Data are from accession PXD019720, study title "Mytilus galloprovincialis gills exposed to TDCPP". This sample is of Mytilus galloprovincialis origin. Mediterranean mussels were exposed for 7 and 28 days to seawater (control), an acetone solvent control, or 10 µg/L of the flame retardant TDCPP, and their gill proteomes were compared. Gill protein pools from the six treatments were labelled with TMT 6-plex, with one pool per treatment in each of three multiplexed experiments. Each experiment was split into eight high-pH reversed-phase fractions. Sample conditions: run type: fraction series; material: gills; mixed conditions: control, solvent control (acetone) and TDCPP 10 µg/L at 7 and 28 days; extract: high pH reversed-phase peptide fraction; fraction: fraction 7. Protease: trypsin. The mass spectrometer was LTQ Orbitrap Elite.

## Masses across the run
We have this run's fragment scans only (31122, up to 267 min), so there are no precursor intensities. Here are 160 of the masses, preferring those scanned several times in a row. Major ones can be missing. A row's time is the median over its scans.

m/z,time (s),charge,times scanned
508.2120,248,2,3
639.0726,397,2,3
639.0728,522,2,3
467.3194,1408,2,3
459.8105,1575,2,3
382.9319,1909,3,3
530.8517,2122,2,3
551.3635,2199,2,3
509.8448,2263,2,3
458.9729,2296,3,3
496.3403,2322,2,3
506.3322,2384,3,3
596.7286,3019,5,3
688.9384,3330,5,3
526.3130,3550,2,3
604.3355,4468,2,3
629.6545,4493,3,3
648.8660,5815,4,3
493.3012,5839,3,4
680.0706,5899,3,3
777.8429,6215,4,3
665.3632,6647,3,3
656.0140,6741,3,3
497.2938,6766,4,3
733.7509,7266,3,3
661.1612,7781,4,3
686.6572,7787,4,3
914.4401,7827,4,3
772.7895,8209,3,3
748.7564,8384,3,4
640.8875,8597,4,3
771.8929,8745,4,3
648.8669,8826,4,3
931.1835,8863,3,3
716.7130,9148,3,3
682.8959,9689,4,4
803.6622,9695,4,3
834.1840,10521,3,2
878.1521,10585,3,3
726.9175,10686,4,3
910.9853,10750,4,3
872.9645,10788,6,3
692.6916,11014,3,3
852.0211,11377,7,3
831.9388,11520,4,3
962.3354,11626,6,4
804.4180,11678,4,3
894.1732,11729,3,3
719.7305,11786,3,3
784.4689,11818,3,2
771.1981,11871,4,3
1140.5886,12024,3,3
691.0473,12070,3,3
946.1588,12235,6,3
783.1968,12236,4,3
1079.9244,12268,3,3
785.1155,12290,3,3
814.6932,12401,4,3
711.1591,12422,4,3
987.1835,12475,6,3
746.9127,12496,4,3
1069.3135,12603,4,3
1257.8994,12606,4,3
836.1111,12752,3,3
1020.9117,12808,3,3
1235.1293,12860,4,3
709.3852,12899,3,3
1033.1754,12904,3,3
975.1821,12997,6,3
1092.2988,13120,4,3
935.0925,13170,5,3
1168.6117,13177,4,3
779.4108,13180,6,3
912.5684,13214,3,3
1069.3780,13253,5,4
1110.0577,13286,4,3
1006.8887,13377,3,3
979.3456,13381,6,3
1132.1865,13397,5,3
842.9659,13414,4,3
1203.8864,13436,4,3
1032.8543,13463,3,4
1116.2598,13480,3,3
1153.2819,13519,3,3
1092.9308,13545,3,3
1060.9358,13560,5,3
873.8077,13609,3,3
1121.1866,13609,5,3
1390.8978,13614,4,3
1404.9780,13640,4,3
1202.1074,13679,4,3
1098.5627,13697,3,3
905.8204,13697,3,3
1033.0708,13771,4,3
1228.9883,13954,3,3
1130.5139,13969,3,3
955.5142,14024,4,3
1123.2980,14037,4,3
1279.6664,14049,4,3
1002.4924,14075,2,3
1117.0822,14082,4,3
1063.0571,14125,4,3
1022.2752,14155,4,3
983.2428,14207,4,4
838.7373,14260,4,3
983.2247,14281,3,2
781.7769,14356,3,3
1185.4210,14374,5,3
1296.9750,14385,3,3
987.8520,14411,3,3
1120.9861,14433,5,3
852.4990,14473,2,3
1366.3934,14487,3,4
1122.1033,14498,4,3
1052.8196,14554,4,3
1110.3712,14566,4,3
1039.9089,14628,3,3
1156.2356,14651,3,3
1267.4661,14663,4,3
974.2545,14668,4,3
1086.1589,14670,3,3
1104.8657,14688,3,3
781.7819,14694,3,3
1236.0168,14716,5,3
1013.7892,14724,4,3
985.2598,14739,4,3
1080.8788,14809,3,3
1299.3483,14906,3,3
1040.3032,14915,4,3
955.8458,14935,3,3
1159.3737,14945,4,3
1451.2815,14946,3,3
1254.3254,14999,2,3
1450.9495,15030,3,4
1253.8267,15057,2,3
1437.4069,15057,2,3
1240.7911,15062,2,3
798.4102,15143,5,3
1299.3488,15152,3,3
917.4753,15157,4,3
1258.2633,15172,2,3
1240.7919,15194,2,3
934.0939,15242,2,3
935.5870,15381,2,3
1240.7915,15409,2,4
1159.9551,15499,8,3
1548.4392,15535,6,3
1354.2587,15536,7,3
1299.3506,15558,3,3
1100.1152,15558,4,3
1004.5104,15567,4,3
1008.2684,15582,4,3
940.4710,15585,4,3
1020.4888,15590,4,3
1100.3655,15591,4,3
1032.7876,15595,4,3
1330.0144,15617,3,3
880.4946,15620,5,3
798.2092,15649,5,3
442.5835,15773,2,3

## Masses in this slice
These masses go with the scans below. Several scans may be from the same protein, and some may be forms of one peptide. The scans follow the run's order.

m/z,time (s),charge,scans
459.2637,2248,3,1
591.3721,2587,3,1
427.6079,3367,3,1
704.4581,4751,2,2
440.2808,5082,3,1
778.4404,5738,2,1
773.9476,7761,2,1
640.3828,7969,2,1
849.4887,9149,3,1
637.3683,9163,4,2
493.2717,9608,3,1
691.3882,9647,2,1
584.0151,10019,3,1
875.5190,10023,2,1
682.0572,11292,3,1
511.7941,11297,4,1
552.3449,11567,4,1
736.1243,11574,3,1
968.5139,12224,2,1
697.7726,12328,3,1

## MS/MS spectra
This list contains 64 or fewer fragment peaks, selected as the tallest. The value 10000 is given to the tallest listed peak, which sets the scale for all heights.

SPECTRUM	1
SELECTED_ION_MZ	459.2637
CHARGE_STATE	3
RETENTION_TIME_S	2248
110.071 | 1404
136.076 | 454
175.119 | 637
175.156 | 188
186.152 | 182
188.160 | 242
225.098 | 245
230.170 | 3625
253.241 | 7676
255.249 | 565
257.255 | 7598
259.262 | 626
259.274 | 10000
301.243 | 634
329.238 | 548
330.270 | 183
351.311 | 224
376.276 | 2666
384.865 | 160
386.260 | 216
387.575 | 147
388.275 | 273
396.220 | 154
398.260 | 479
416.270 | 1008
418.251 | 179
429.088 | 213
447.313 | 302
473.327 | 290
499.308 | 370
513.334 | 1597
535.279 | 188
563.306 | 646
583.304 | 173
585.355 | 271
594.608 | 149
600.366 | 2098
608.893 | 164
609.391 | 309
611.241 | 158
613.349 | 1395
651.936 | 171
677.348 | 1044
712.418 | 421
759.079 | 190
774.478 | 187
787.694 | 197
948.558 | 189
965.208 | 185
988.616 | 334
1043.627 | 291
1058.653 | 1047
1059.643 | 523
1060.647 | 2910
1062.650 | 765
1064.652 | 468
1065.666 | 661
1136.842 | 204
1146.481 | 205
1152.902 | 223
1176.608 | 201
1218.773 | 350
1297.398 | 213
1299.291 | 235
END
Best candidate: [TMT6plex]-VSM[Oxidation]NVSHK[TMT6plex]
Assignment confidence: 99%
Source protein: Beta/gamma crystallin 'Greek key' domain-containing protein (MGAL_10B016810, A0A8B6BM26)
Labelled peaks: 376.276 is y1 +K[TMT6plex]; 513.334 is y2 +H; 600.366 is y3 +S; 329.238 is b1 +[TMT6plex]-V; 416.270 is b2 +S; 563.306 is b3 +M[Oxidation]; 677.348 is b4 +N; 398.260 is b2-H2O; 499.308 is b3-CH4SO; 613.349 is b4-CH4SO; 712.418 is b5-CH4SO; 301.243 is a1; 388.275 is a2; 110.071 is immonium H; 230.170 is cleaved tag

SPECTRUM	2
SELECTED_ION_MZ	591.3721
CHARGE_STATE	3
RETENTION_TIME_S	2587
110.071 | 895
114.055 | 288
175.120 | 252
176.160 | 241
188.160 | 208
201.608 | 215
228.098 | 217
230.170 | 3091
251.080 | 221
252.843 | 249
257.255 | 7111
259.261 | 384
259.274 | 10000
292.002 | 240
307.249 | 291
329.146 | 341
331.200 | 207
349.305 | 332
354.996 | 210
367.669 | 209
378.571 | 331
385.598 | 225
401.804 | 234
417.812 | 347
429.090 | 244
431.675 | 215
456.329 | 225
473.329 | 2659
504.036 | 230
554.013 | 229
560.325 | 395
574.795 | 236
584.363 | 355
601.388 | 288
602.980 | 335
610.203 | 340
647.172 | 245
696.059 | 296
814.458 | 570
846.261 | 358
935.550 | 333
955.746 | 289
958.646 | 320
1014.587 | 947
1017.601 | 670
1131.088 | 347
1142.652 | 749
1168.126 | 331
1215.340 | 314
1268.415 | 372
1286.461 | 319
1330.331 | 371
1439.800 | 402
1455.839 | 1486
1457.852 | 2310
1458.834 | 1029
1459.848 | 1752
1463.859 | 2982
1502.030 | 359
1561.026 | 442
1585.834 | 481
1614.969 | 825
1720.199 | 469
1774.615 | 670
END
Best candidate: [Acetyl]-ANTQK[TMT6plex]K[TMT6plex]QPK[TMT6plex]
Assignment confidence: 90%
Source protein: Beta/gamma crystallin 'Greek key' domain-containing protein (MGAL_10B016810, A0A8B6BM26)
Labelled peaks: 473.329 is y2 +PK[TMT6plex]; 601.388 is y3 +Q; 958.646 is y4 +K[TMT6plex]; 114.055 is b1 +[Acetyl]-A; 228.098 is b2 +N; 329.146 is b3 +T; 814.458 is b5 +QK[TMT6plex]; 584.363 is y3-NH3; 230.170 is cleaved tag

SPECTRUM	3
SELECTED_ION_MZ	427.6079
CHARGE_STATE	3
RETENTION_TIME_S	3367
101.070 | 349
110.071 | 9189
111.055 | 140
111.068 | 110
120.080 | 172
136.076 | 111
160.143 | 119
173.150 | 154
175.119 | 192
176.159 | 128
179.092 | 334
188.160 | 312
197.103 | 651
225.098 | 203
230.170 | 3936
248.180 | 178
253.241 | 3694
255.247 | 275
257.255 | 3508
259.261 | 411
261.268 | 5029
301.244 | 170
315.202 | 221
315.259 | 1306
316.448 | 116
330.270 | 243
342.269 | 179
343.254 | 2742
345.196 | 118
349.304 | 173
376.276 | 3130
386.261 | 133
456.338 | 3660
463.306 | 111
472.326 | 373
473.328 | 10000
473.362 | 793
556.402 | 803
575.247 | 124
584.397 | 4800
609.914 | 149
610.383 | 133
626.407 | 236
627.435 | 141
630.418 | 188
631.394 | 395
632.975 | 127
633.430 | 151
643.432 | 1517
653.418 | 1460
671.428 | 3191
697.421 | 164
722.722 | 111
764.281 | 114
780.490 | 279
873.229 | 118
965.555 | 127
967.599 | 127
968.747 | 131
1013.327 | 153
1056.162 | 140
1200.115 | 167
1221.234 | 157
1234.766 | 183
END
Best candidate: [TMT6plex]-ILQSHPK[TMT6plex]
Assignment confidence: 99%
Source protein: AP-3 complex subunit delta (MGAL_10B013723, A0A8B6GT04)
Labelled peaks: 376.276 is y1 +K[TMT6plex]; 473.328 is y2 +P; 610.383 is y3 +H; 697.421 is y4 +S; 343.254 is b1 +[TMT6plex]-I; 456.338 is b2 +L; 584.397 is b3 +Q; 671.428 is b4 +S; 653.418 is b4-H2O; 315.259 is a1; 556.402 is a3; 643.432 is a4; 197.103 is internal-SH-CO; 225.098 is internal-SH; 101.070 is immonium Q; 110.071 is immonium H; 230.170 is cleaved tag

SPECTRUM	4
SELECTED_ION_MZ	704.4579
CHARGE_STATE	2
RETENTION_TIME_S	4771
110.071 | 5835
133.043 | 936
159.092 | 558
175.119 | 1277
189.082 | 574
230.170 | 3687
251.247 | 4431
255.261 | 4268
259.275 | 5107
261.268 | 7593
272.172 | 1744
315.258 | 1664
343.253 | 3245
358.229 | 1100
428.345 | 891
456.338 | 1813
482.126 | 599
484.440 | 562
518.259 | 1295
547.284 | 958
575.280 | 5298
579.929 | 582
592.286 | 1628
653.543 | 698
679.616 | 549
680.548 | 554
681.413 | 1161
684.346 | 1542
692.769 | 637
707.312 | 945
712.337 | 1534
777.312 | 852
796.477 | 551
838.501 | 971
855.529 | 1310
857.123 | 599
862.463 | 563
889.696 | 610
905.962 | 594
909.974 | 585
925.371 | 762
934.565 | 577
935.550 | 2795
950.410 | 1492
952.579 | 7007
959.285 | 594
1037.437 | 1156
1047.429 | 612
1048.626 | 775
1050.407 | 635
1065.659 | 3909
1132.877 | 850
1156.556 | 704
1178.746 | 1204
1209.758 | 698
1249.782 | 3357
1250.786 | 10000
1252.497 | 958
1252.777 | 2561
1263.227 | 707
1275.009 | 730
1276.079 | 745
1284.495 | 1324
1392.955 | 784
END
Best candidate: [TMT6plex]-ILPPK[TMT6plex]EPR
Assignment confidence: 95%
Source protein: Cofilin (MGAL_10B014486, A0A8B6CVU1)
Labelled peaks: 175.119 is y1 +R; 272.172 is y2 +P; 855.529 is y5 +PK[TMT6plex]E; 952.579 is y6 +P; 1065.659 is y7 +L; 343.253 is b1 +[TMT6plex]-I; 456.338 is b2 +L; 838.501 is y5-NH3; 934.565 is y6-H2O; 935.550 is y6-NH3; 1048.626 is y7-NH3; 315.258 is a1; 428.345 is a2; 681.413 is internal-PPK[TMT6plex]E; 230.170 is cleaved tag

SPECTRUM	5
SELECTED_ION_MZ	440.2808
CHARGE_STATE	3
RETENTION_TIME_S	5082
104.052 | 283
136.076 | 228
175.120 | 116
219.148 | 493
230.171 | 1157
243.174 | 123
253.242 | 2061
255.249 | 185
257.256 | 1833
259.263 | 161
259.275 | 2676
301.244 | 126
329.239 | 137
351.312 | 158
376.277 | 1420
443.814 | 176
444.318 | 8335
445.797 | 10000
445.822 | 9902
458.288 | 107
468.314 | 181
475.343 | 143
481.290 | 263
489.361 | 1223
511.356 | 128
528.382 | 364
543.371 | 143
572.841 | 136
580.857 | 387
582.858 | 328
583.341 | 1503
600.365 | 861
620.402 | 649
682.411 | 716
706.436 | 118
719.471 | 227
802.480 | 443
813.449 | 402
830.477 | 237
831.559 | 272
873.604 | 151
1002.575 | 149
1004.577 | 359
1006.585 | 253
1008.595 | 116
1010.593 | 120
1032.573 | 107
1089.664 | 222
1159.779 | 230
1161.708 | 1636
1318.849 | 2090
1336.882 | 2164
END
Best candidate: [TMT6plex]-VRDVMLK[TMT6plex]
Assignment confidence: 90%
Source protein: a variant or close relative of Splicing factor, arginine/serine-rich 4/5/6 (MGAL_10B026846, A0A8B6FT90)
Labelled peaks: 376.277 is y1 +K[TMT6plex]; 489.361 is y2 +L; 620.402 is y3 +M; 719.471 is y4 +V; 329.239 is b1 +[TMT6plex]-V; 243.174 is b2²⁺ +R; 600.365 is b3 +D; 830.477 is b5 +VM; 468.314 is b2-NH3; 583.341 is b3-NH3; 682.411 is b4-NH3; 813.449 is b5-NH3; 301.244 is a1; 802.480 is a5; 104.052 is immonium M; 230.171 is cleaved tag

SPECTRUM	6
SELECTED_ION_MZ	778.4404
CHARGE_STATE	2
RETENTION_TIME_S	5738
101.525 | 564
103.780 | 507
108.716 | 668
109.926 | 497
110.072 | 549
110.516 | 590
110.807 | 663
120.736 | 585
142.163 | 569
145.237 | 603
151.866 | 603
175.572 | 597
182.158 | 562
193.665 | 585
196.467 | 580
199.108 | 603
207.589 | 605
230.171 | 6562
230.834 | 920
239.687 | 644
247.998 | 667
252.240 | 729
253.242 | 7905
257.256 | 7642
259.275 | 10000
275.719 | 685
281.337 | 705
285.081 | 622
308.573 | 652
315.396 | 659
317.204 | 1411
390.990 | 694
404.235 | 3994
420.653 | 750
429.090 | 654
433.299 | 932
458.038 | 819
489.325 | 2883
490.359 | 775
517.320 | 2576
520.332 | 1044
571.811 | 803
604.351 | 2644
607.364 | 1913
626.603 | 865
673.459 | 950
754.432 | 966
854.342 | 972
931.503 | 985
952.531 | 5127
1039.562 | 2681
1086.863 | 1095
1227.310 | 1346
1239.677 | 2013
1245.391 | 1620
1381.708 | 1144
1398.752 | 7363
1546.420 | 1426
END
Best candidate: [TMT6plex]-SSISPTFSSGK[TMT6plex]
Assignment confidence: 99%
Source protein: Uncharacterized protein (MGAL_10B069693, A0A8B6HRK5)
Labelled peaks: 433.299 is y2 +GK[TMT6plex]; 520.332 is y3 +S; 607.364 is y4 +S; 754.432 is y5 +F; 952.531 is y7 +PT; 1039.562 is y8 +S; 1239.677 is y10 +SI; 317.204 is b1 +[TMT6plex]-S; 404.235 is b2 +S; 517.320 is b3 +I; 604.351 is b4 +S; 931.503 is b7-H2O; 489.325 is a3; 230.171 is cleaved tag

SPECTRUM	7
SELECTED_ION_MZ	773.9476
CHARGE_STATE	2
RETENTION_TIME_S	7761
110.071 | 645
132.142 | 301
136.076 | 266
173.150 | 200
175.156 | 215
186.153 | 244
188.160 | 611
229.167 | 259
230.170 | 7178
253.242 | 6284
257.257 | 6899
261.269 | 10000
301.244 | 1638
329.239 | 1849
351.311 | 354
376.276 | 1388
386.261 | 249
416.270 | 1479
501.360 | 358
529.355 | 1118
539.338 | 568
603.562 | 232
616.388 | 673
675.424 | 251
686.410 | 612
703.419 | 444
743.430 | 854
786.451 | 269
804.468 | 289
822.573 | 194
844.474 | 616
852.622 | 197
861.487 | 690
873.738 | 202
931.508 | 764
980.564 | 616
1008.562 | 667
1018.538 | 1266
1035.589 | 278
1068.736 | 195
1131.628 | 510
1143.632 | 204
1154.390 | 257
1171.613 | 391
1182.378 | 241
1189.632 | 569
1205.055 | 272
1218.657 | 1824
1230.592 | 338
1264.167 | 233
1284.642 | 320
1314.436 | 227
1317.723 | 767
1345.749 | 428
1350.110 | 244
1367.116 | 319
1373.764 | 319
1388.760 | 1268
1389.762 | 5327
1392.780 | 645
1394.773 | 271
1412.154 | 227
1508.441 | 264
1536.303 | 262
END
Best candidate: [TMT6plex]-VSLSSTGFYK[TMT6plex]
Assignment confidence: 99%
Source protein: Xanthine dehydrogenase/oxidase (MGAL_10B057896, A0A8B6D061)
Labelled peaks: 376.276 is y1 +K[TMT6plex]; 539.338 is y2 +Y; 686.410 is y3 +F; 743.430 is y4 +G; 844.474 is y5 +T; 931.508 is y6 +S; 1018.538 is y7 +S; 1131.628 is y8 +L; 1218.657 is y9 +S; 329.239 is b1 +[TMT6plex]-V; 416.270 is b2 +S; 529.355 is b3 +L; 616.388 is b4 +S; 703.419 is b5 +S; 804.468 is b6 +T; 861.487 is b7 +G; 1008.562 is b8 +F; 1171.613 is b9 +Y; 786.451 is b6-H2O; 301.244 is a1; 501.360 is a3; 675.424 is a5; 980.564 is a8; 1143.632 is a9; 136.076 is immonium Y; 230.170 is cleaved tag

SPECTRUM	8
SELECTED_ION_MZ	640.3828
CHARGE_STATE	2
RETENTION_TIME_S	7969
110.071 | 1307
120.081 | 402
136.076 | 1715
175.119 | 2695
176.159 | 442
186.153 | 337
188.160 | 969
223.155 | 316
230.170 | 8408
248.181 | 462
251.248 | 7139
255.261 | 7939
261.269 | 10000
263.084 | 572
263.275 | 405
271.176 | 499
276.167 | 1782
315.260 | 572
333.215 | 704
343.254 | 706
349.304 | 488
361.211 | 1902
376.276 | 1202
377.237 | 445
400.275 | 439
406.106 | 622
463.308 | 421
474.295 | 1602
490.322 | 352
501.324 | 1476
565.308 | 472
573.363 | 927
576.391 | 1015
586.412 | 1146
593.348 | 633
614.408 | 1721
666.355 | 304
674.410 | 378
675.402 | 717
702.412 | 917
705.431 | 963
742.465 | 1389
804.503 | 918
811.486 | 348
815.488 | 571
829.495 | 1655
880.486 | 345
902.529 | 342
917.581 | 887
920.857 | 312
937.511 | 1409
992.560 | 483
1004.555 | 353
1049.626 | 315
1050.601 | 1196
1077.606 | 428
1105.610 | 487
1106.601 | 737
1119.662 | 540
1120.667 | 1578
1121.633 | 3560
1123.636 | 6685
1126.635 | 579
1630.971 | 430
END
Best candidate: [TMT6plex]-LGTIQSYIR
Assignment confidence: 99%
Source protein: Protein sleepless (MGAL_10B028685, A0A8B6FX44)
Labelled peaks: 175.119 is y1 +R; 666.355 is y5; 880.486 is y7 +TI; 937.511 is y8 +G; 343.254 is b1 +[TMT6plex]-L; 400.275 is b2 +G; 501.324 is b3 +T; 614.408 is b4 +I; 742.465 is b5 +Q; 829.495 is b6 +S; 992.560 is b7 +Y; 271.176 is y2-NH3; 811.486 is b6-H2O; 315.260 is a1; 586.412 is a4; 136.076 is immonium Y; 230.170 is cleaved tag

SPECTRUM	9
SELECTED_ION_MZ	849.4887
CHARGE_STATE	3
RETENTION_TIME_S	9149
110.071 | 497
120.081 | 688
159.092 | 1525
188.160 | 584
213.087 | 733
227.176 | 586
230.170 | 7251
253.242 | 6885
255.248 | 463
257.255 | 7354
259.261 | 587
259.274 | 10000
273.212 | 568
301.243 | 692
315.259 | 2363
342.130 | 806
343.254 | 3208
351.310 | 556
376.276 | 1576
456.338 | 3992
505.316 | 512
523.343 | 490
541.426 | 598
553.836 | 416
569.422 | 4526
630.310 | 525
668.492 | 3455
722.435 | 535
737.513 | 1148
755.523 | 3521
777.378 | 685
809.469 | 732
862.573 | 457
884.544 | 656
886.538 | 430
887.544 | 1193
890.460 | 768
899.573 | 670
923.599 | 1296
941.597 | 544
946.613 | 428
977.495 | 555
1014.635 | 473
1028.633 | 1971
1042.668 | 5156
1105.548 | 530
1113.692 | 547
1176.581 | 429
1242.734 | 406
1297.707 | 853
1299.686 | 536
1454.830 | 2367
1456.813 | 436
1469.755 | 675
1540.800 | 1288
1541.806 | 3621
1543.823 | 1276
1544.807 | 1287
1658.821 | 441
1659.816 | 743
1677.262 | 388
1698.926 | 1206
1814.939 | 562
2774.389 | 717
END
Best candidate: [TMT6plex]-IILVSWSPDEAPM[Oxidation]K[TMT6plex]EK[TMT6plex]
Assignment confidence: 99%
Source protein: Cofilin (MGAL_10B014486, A0A8B6CVU1)
Labelled peaks: 376.276 is y1 +K[TMT6plex]; 505.316 is y2 +E; 862.573 is y3 +K[TMT6plex]; 553.836 is y5²⁺ +PM[Oxidation]; 343.254 is b1 +[TMT6plex]-I; 456.338 is b2 +I; 569.422 is b3 +L; 668.492 is b4 +V; 755.523 is b5 +S; 941.597 is b6 +W; 1028.633 is b7 +S; 1042.668 is y5-CH4SO; 1454.830 is y9-CH4SO; 737.513 is b5-H2O; 923.599 is b6-H2O; 315.259 is a1; 541.426 is a3; 342.130 is internal-PDE; 159.092 is immonium W; 230.170 is cleaved tag

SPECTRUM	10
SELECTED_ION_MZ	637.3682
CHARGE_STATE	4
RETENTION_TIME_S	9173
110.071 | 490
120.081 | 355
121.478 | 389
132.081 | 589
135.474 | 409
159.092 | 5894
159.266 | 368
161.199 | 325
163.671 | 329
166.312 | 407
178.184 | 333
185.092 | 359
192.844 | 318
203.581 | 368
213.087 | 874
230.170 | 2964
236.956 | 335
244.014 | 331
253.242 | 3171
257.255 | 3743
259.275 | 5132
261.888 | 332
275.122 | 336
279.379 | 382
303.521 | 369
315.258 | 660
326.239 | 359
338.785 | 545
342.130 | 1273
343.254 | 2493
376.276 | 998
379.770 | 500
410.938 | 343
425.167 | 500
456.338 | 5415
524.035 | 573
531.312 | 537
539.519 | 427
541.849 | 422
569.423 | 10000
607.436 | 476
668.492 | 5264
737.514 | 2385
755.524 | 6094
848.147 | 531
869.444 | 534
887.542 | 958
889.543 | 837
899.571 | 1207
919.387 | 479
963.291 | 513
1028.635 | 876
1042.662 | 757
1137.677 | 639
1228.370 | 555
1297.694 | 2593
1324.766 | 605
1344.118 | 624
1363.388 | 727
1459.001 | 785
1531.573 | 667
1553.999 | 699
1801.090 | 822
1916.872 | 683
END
Same neutral mass as scan 9, at another charge and at about the same time. The peaks in common include that scan's b1, b2, b3, b4, b5, b7 and y1.
Best candidate: [TMT6plex]-IILVSWSPDEAPM[Oxidation]K[TMT6plex]EK[TMT6plex]
Assignment confidence: 90%
Source protein: Cofilin (MGAL_10B014486, A0A8B6CVU1)
Labelled peaks: 376.276 is y1 +K[TMT6plex]; 343.254 is b1 +[TMT6plex]-I; 456.338 is b2 +I; 569.423 is b3 +L; 668.492 is b4 +V; 755.524 is b5 +S; 1028.635 is b7 +WS; 1042.662 is y5-CH4SO; 737.514 is b5-H2O; 315.258 is a1; 185.092 is internal-SP; 213.087 is internal-PD; 342.130 is internal-PDE; 159.092 is immonium W; 230.170 is cleaved tag

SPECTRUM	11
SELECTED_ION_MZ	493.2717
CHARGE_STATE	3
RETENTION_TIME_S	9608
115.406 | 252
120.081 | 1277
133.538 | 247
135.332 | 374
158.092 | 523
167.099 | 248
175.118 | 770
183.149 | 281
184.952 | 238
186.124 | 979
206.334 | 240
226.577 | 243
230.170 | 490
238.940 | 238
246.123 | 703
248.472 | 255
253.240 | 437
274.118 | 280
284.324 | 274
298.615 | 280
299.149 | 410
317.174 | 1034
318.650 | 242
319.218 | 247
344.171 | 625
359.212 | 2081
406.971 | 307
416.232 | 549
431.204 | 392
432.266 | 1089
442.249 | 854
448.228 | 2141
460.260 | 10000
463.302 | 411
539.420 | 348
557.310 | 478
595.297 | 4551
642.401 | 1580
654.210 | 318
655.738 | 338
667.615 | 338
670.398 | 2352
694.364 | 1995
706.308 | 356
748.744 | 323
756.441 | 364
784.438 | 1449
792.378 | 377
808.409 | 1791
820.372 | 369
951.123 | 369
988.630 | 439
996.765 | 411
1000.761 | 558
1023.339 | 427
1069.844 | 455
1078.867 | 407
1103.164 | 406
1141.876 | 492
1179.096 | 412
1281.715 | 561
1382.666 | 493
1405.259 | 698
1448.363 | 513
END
Best candidate: [TMT6plex]-ETPINVFSWR
Assignment confidence: 99%
Source protein: Beta/gamma crystallin 'Greek key' domain-containing protein (MGAL_10B016810, A0A8B6BM26)
Labelled peaks: 175.118 is y1 +R; 448.228 is y3 +SW; 595.297 is y4 +F; 694.364 is y5 +V; 808.409 is y6 +N; 359.212 is b1 +[TMT6plex]-E; 460.260 is b2 +T; 557.310 is b3 +P; 670.398 is b4 +I; 784.438 is b5 +N; 158.092 is y1-NH3; 344.171 is y2-NH3; 431.204 is y3-NH3; 442.249 is b2-H2O; 432.266 is a2; 642.401 is a4; 756.441 is a5; 246.123 is internal-SW-CO; 274.118 is internal-SW; 120.081 is immonium F; 230.170 is cleaved tag

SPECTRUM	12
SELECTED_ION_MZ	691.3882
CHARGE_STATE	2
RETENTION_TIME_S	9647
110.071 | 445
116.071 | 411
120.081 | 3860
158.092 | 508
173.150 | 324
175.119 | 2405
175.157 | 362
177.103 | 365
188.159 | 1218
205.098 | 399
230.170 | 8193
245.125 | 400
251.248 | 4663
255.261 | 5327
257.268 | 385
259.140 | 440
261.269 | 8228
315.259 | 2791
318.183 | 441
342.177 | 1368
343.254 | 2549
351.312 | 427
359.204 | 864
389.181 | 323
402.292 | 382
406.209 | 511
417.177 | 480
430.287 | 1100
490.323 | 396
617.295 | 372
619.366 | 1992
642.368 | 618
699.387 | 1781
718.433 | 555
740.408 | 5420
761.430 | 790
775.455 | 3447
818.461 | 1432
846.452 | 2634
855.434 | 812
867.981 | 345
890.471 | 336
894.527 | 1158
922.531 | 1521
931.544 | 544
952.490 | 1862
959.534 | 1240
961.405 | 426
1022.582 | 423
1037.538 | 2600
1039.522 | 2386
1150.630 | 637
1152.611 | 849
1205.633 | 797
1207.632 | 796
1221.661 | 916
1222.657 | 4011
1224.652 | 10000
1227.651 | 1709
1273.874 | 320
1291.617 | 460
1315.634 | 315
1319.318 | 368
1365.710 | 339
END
Best candidate: [TMT6plex]-ISPDGFLFTR
Assignment confidence: 99%
Source protein: Xanthine dehydrogenase/oxidase (MGAL_10B057896, A0A8B6D061)
Labelled peaks: 175.119 is y1 +R; 740.408 is y6; 855.434 is y7 +D; 952.490 is y8 +P; 1039.522 is y9 +S; 343.254 is b1 +[TMT6plex]-I; 430.287 is b2 +S; 642.368 is b4 +PD; 699.387 is b5 +G; 846.452 is b6 +F; 959.534 is b7 +L; 158.092 is y1-NH3; 259.140 is y2-NH3; 406.209 is y3-NH3; 315.259 is a1; 402.292 is a2; 818.461 is a6; 931.544 is a7; 318.183 is internal-GFL; 417.177 is internal-PDGF; 120.081 is immonium F; 230.170 is cleaved tag
Another precursor seems to contribute: [TMT6plex]-IFEVGFVPSR (2+, m/z 690.40): 359.204 is y3; 490.323 is b2; 619.366 is b3; 718.433 is b4; 761.430 is y7; 775.455 is b5; 890.471 is y8; 1037.538 is y9

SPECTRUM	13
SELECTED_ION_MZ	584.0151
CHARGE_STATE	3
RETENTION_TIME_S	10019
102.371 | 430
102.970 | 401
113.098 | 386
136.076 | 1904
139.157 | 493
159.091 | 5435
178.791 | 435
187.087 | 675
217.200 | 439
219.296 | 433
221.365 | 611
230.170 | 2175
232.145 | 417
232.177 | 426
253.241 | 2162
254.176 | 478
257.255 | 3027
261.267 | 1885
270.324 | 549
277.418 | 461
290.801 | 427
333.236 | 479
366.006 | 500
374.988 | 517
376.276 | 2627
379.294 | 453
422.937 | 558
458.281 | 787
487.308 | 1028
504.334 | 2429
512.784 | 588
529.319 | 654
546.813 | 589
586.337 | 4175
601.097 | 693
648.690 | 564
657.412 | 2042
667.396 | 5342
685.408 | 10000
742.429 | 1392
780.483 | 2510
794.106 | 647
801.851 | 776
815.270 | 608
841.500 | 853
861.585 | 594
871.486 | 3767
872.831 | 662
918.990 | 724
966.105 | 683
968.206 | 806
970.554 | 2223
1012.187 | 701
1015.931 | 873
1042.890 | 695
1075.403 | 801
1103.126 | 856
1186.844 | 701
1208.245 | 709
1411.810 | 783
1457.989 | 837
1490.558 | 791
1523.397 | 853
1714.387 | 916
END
Best candidate: [TMT6plex]-VEAGVWVLYQK[TMT6plex]
Assignment confidence: 99%
Source protein: Beta/gamma crystallin 'Greek key' domain-containing protein (MGAL_10B016810, A0A8B6BM26)
Labelled peaks: 376.276 is y1 +K[TMT6plex]; 504.334 is y2 +Q; 667.396 is y3 +Y; 780.483 is y4 +L; 458.281 is b2 +[TMT6plex]-VE; 529.319 is b3 +A; 586.337 is b4 +G; 685.408 is b5 +V; 871.486 is b6 +W; 970.554 is b7 +V; 487.308 is y2-NH3; 657.412 is a5; 136.076 is immonium Y; 159.091 is immonium W; 230.170 is cleaved tag

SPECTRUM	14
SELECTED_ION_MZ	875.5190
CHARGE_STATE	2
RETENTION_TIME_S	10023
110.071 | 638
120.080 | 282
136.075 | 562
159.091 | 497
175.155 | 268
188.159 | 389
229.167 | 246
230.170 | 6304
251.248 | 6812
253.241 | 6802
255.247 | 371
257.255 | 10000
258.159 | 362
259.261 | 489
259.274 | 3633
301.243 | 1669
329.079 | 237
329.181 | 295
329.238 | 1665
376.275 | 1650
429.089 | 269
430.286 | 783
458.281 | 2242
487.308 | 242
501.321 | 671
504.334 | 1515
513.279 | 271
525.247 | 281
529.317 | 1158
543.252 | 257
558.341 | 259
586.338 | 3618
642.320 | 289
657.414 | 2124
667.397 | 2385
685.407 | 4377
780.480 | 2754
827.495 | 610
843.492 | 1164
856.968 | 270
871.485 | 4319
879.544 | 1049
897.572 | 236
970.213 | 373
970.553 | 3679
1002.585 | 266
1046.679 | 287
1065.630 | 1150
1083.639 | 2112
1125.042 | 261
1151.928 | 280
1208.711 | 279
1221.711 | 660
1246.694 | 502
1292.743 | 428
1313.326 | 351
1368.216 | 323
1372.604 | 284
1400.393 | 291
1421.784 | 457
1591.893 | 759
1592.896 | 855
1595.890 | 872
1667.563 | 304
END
Same neutral mass as scan 13, at another charge and at about the same time. The peaks in common include that scan's b4, b5, b6, b7, y1, y2, y3 and y4.
Best candidate: [TMT6plex]-VEAGVWVLYQK[TMT6plex]
Assignment confidence: 99%
Source protein: Beta/gamma crystallin 'Greek key' domain-containing protein (MGAL_10B016810, A0A8B6BM26)
Labelled peaks: 376.275 is y1 +K[TMT6plex]; 504.334 is y2 +Q; 667.397 is y3 +Y; 780.480 is y4 +L; 879.544 is y5 +V; 1065.630 is y6 +W; 1221.711 is y8 +GV; 1292.743 is y9 +A; 1421.784 is y10 +E; 329.238 is b1 +[TMT6plex]-V; 458.281 is b2 +E; 529.317 is b3 +A; 586.338 is b4 +G; 685.407 is b5 +V; 871.485 is b6 +W; 970.553 is b7 +V; 1083.639 is b8 +L; 1246.694 is b9 +Y; 487.308 is y2-NH3; 301.243 is a1; 430.286 is a2; 501.321 is a3; 558.341 is a4; 657.414 is a5; 843.492 is a6; 136.075 is immonium Y; 159.091 is immonium W; 230.170 is cleaved tag

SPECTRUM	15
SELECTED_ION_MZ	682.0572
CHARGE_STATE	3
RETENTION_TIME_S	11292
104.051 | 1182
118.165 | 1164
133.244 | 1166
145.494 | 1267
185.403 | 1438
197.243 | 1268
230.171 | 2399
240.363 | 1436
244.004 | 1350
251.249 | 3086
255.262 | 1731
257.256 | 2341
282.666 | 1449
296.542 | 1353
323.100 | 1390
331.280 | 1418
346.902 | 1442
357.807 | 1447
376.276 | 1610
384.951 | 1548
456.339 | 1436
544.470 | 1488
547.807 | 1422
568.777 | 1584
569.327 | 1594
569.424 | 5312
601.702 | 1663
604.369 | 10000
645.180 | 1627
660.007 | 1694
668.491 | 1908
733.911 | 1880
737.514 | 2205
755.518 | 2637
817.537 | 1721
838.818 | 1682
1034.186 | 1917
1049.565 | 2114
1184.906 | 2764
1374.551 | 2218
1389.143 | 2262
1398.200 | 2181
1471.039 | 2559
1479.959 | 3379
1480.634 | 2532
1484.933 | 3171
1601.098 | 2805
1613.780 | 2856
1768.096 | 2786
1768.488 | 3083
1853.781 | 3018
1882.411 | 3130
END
Compared with scan 10, this peptide measures about 502.29 Da lighter. The peaks in common include scan 10's b2, b3, b4, b5 and y1.
Best candidate: [TMT6plex]-IILVSWSPDEAPMK[TMT6plex]
Assignment confidence: 90%
Source protein: Cofilin (MGAL_10B014486, A0A8B6CVU1)
Labelled peaks: 376.276 is y1 +K[TMT6plex]; 604.369 is y3 +PM; 456.339 is b2 +[TMT6plex]-II; 569.424 is b3 +L; 668.491 is b4 +V; 755.518 is b5 +S; 737.514 is b5-H2O; 104.051 is immonium M; 230.171 is cleaved tag

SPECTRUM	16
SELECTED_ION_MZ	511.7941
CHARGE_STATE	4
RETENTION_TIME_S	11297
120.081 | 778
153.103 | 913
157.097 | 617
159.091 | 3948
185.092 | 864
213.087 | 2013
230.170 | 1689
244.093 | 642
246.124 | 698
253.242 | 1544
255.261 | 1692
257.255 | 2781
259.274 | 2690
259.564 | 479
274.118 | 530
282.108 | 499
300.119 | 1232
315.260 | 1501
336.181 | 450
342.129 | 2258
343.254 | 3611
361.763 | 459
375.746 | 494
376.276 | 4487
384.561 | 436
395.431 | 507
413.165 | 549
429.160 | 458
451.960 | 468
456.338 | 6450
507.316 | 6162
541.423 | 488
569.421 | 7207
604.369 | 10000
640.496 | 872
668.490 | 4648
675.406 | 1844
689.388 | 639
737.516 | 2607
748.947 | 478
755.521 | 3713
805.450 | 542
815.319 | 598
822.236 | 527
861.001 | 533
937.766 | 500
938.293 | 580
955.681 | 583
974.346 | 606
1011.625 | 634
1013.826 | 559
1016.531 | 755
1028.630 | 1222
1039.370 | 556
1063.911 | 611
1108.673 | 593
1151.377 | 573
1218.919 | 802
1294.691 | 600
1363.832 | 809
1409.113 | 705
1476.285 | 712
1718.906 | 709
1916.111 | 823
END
Same neutral mass as scan 15, in a different charge state and at about the same time. The peaks in common include scan 15's b2, b3, b4, b5, y1 and y3.
Best candidate: [TMT6plex]-IILVSWSPDEAPMK[TMT6plex]
Assignment confidence: 99%
Source protein: Cofilin (MGAL_10B014486, A0A8B6CVU1)
Labelled peaks: 376.276 is y1 +K[TMT6plex]; 507.316 is y2 +M; 604.369 is y3 +P; 675.406 is y4 +A; 1016.531 is y7 +PDE; 343.254 is b1 +[TMT6plex]-I; 456.338 is b2 +I; 569.421 is b3 +L; 668.490 is b4 +V; 755.521 is b5 +S; 1028.630 is b7 +WS; 737.516 is b5-H2O; 315.260 is a1; 541.423 is a3; 640.496 is a4; 157.097 is internal-SP-CO; 185.092 is internal-SP; 213.087 is internal-PD; 246.124 is internal-SW-CO; 274.118 is internal-SW; 282.108 is internal-SPD-H2O; 300.119 is internal-SPD; 342.129 is internal-PDE; 413.165 is internal-PDEA; 429.160 is internal-SPDE; 159.091 is immonium W; 230.170 is cleaved tag

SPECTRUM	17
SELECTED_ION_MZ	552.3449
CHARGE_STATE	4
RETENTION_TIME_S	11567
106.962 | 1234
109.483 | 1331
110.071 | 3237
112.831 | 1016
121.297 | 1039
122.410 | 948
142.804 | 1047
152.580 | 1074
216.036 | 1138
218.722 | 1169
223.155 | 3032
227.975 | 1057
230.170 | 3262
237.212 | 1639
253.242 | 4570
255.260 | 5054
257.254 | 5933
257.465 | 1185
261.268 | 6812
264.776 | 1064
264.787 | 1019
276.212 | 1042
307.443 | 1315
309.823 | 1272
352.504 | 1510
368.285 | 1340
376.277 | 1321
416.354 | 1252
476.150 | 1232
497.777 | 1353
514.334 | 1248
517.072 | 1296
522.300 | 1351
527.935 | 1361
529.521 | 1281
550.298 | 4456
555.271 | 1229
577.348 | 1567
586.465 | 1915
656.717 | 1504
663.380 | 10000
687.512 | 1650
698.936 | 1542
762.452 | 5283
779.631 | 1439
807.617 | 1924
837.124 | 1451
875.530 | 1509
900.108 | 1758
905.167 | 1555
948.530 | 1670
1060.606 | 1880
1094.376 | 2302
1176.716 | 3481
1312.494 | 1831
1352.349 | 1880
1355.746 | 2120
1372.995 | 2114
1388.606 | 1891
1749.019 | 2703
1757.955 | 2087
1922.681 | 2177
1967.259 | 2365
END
Best candidate: HLLDALVLLINK[TMT6plex]EEK[TMT6plex]
Assignment confidence: 60%
Source protein: Cofilin (MGAL_10B014486, A0A8B6CVU1), if the peptide is right
Labelled peaks: 376.277 is y1 +K[TMT6plex]; 550.298 is b5; 663.380 is b6 +L; 762.452 is b7 +V; 875.530 is b8 +L; 223.155 is a2; 522.300 is a5; 110.071 is immonium H; 230.170 is cleaved tag

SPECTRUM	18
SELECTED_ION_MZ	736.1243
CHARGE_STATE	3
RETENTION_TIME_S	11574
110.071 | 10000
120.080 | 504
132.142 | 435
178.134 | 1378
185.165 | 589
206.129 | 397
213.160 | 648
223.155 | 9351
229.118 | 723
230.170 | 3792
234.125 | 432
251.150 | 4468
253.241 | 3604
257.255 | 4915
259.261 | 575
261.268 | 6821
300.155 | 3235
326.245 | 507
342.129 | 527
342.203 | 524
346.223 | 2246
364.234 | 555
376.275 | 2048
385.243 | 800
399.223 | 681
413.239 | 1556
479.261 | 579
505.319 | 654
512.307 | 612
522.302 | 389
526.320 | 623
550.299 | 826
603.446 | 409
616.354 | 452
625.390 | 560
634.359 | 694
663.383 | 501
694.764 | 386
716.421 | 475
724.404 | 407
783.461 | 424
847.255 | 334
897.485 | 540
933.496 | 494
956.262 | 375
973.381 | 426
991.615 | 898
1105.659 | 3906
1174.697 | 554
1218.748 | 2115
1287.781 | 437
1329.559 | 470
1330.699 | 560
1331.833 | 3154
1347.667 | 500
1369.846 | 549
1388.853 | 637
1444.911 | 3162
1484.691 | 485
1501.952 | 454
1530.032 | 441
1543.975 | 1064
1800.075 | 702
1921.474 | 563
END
Best candidate: HLLDALVLLINK[TMT6plex]EEK[TMT6plex]
Assignment confidence: 99%
Source protein: Cofilin (MGAL_10B014486, A0A8B6CVU1)
Labelled peaks: 376.275 is y1 +K[TMT6plex]; 505.319 is y2 +E; 634.359 is y3 +E; 991.615 is y4 +K[TMT6plex]; 1105.659 is y5 +N; 1218.748 is y6 +I; 1331.833 is y7 +L; 1444.911 is y8 +L; 1543.975 is y9 +V; 251.150 is b2 +HL; 364.234 is b3 +L; 479.261 is b4 +D; 550.299 is b5 +A; 663.383 is b6 +L; 616.354 is y3-H2O; 346.223 is b3-H2O; 223.155 is a2; 522.302 is a5; 185.165 is internal-LV-CO; 213.160 is internal-LV; 229.118 is internal-LD; 300.155 is internal-LDA; 326.245 is internal-LVL; 342.203 is internal-LLD; 399.223 is internal-DALV; 413.239 is internal-LLDA; 110.071 is immonium H; 230.170 is cleaved tag

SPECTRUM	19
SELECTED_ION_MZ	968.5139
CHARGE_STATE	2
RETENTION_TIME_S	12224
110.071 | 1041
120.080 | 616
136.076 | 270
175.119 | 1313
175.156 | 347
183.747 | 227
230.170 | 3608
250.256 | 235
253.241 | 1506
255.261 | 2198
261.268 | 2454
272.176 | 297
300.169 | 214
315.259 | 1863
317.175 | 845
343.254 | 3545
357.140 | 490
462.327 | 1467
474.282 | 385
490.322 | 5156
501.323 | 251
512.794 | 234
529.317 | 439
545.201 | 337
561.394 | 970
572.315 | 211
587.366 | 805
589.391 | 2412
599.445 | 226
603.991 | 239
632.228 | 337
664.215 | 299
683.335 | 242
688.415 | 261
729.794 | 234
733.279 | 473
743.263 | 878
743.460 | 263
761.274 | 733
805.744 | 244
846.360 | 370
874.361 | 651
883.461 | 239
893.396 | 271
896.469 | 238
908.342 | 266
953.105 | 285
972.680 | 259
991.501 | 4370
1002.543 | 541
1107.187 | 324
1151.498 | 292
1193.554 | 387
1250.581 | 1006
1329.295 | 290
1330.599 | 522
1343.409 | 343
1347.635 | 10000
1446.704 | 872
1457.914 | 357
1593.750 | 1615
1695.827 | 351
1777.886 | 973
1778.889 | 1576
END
Best candidate: [TMT6plex]-LFVPGSDGMSEIWLR
Assignment confidence: 99%
Source protein: Kindlin 2 (MGAL_10B024058, A0A8B6HSW4)
Labelled peaks: 175.119 is y1 +R; 474.282 is y3 +WL; 587.366 is y4 +I; 991.501 is y8; 1193.554 is y10 +SD; 1250.581 is y11 +G; 1347.635 is y12 +P; 1446.704 is y13 +V; 343.254 is b1 +[TMT6plex]-L; 490.322 is b2 +F; 589.391 is b3 +V; 743.460 is b5 +PG; 1002.543 is b8 +SDG; 1330.599 is y12-NH3; 315.259 is a1; 462.327 is a2; 561.394 is a3; 272.176 is internal-IW-CO; 300.169 is internal-IW; 357.140 is internal-PGSD; 545.201 is internal-PGSDGM; 120.080 is immonium F; 230.170 is cleaved tag

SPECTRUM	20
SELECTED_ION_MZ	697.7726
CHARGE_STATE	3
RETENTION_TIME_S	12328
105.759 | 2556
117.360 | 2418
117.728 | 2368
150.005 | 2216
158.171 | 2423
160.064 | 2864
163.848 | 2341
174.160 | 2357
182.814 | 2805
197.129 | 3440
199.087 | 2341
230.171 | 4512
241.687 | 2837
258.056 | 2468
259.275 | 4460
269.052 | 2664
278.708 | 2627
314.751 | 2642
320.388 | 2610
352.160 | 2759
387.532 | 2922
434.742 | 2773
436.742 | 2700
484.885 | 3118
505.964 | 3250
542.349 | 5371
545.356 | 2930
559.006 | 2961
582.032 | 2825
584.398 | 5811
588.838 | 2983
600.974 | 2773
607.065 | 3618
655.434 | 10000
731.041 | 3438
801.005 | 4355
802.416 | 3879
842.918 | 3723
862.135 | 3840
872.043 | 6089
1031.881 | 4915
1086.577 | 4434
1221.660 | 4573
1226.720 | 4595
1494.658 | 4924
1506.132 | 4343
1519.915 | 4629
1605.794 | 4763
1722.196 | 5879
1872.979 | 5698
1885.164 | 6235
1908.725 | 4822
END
Best candidate: [TMT6plex]-AIQIIPPVMPVIVDK[TMT6plex]
Assignment confidence: 60%
Source protein: Beta/gamma crystallin 'Greek key' domain-containing protein (MGAL_10B016810, A0A8B6BM26), if the peptide is right
Labelled peaks: 1226.720 is y9; 542.349 is b3 +[TMT6plex]-AIQ; 655.434 is b4 +I; 230.171 is cleaved tag

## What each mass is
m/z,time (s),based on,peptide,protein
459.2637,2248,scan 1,[TMT6plex]-VSM[Oxidation]NVSHK[TMT6plex],Beta/gamma crystallin 'Greek key' domain-containing protein (A0A8B6BM26)
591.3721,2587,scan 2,[Acetyl]-ANTQK[TMT6plex]K[TMT6plex]QPK[TMT6plex],Beta/gamma crystallin 'Greek key' domain-containing protein (A0A8B6BM26)
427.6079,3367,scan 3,[TMT6plex]-ILQSHPK[TMT6plex],AP-3 complex subunit delta (A0A8B6GT04)
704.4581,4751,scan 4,[TMT6plex]-ILPPK[TMT6plex]EPR,Cofilin (A0A8B6CVU1)
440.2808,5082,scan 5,[TMT6plex]-VRDVMLK[TMT6plex],"a variant or close relative of Splicing factor, arginine/serine-rich 4/5/6 (A0A8B6FT90)"
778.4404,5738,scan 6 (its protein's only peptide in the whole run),[TMT6plex]-SSISPTFSSGK[TMT6plex],Uncharacterized protein (A0A8B6HRK5) (rests on one peptide)
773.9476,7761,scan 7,[TMT6plex]-VSLSSTGFYK[TMT6plex],Xanthine dehydrogenase/oxidase (A0A8B6D061)
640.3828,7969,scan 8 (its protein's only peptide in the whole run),[TMT6plex]-LGTIQSYIR,Protein sleepless (A0A8B6FX44) (rests on one peptide)
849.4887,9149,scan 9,[TMT6plex]-IILVSWSPDEAPM[Oxidation]K[TMT6plex]EK[TMT6plex],Cofilin (A0A8B6CVU1)
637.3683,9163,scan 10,[TMT6plex]-IILVSWSPDEAPM[Oxidation]K[TMT6plex]EK[TMT6plex],Cofilin (A0A8B6CVU1)
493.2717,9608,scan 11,[TMT6plex]-ETPINVFSWR,Beta/gamma crystallin 'Greek key' domain-containing protein (A0A8B6BM26)
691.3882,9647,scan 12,[TMT6plex]-ISPDGFLFTR,Xanthine dehydrogenase/oxidase (A0A8B6D061)
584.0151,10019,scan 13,[TMT6plex]-VEAGVWVLYQK[TMT6plex],Beta/gamma crystallin 'Greek key' domain-containing protein (A0A8B6BM26)
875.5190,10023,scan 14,[TMT6plex]-VEAGVWVLYQK[TMT6plex],Beta/gamma crystallin 'Greek key' domain-containing protein (A0A8B6BM26)
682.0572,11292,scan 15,[TMT6plex]-IILVSWSPDEAPMK[TMT6plex],Cofilin (A0A8B6CVU1)
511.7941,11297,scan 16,[TMT6plex]-IILVSWSPDEAPMK[TMT6plex],Cofilin (A0A8B6CVU1)
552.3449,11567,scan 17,HLLDALVLLINK[TMT6plex]EEK[TMT6plex] (uncertain),"Cofilin (A0A8B6CVU1), if the peptide is right"
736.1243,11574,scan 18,HLLDALVLLINK[TMT6plex]EEK[TMT6plex],Cofilin (A0A8B6CVU1)
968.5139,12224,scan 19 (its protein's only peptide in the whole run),[TMT6plex]-LFVPGSDGMSEIWLR,Kindlin 2 (A0A8B6HSW4) (rests on one peptide)
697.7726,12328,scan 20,[TMT6plex]-AIQIIPPVMPVIVDK[TMT6plex] (uncertain),"Beta/gamma crystallin 'Greek key' domain-containing protein (A0A8B6BM26), if the peptide is right"

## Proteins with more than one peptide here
- Scans 1, 2, 11, 13 and 14: 4 peptides of Beta/gamma crystallin 'Greek key' domain-containing protein (MGAL_10B016810, A0A8B6BM26). These scans cover residues 2-10, 47-57, 216-225 and 260-267 of its 372 residues. Scan 20 may belong here too.
- Scans 4, 9, 10, 15, 16 and 18: 4 peptides of Cofilin (MGAL_10B014486, A0A8B6CVU1). These scans cover residues 28-42, 64-71 and 90-105 of its 146 residues. Scan 17 may belong here too.
- Scans 7 and 12: 2 peptides of Xanthine dehydrogenase/oxidase (MGAL_10B057896, A0A8B6D061). These scans cover residues 26-35 and 116-125 of its 232 residues.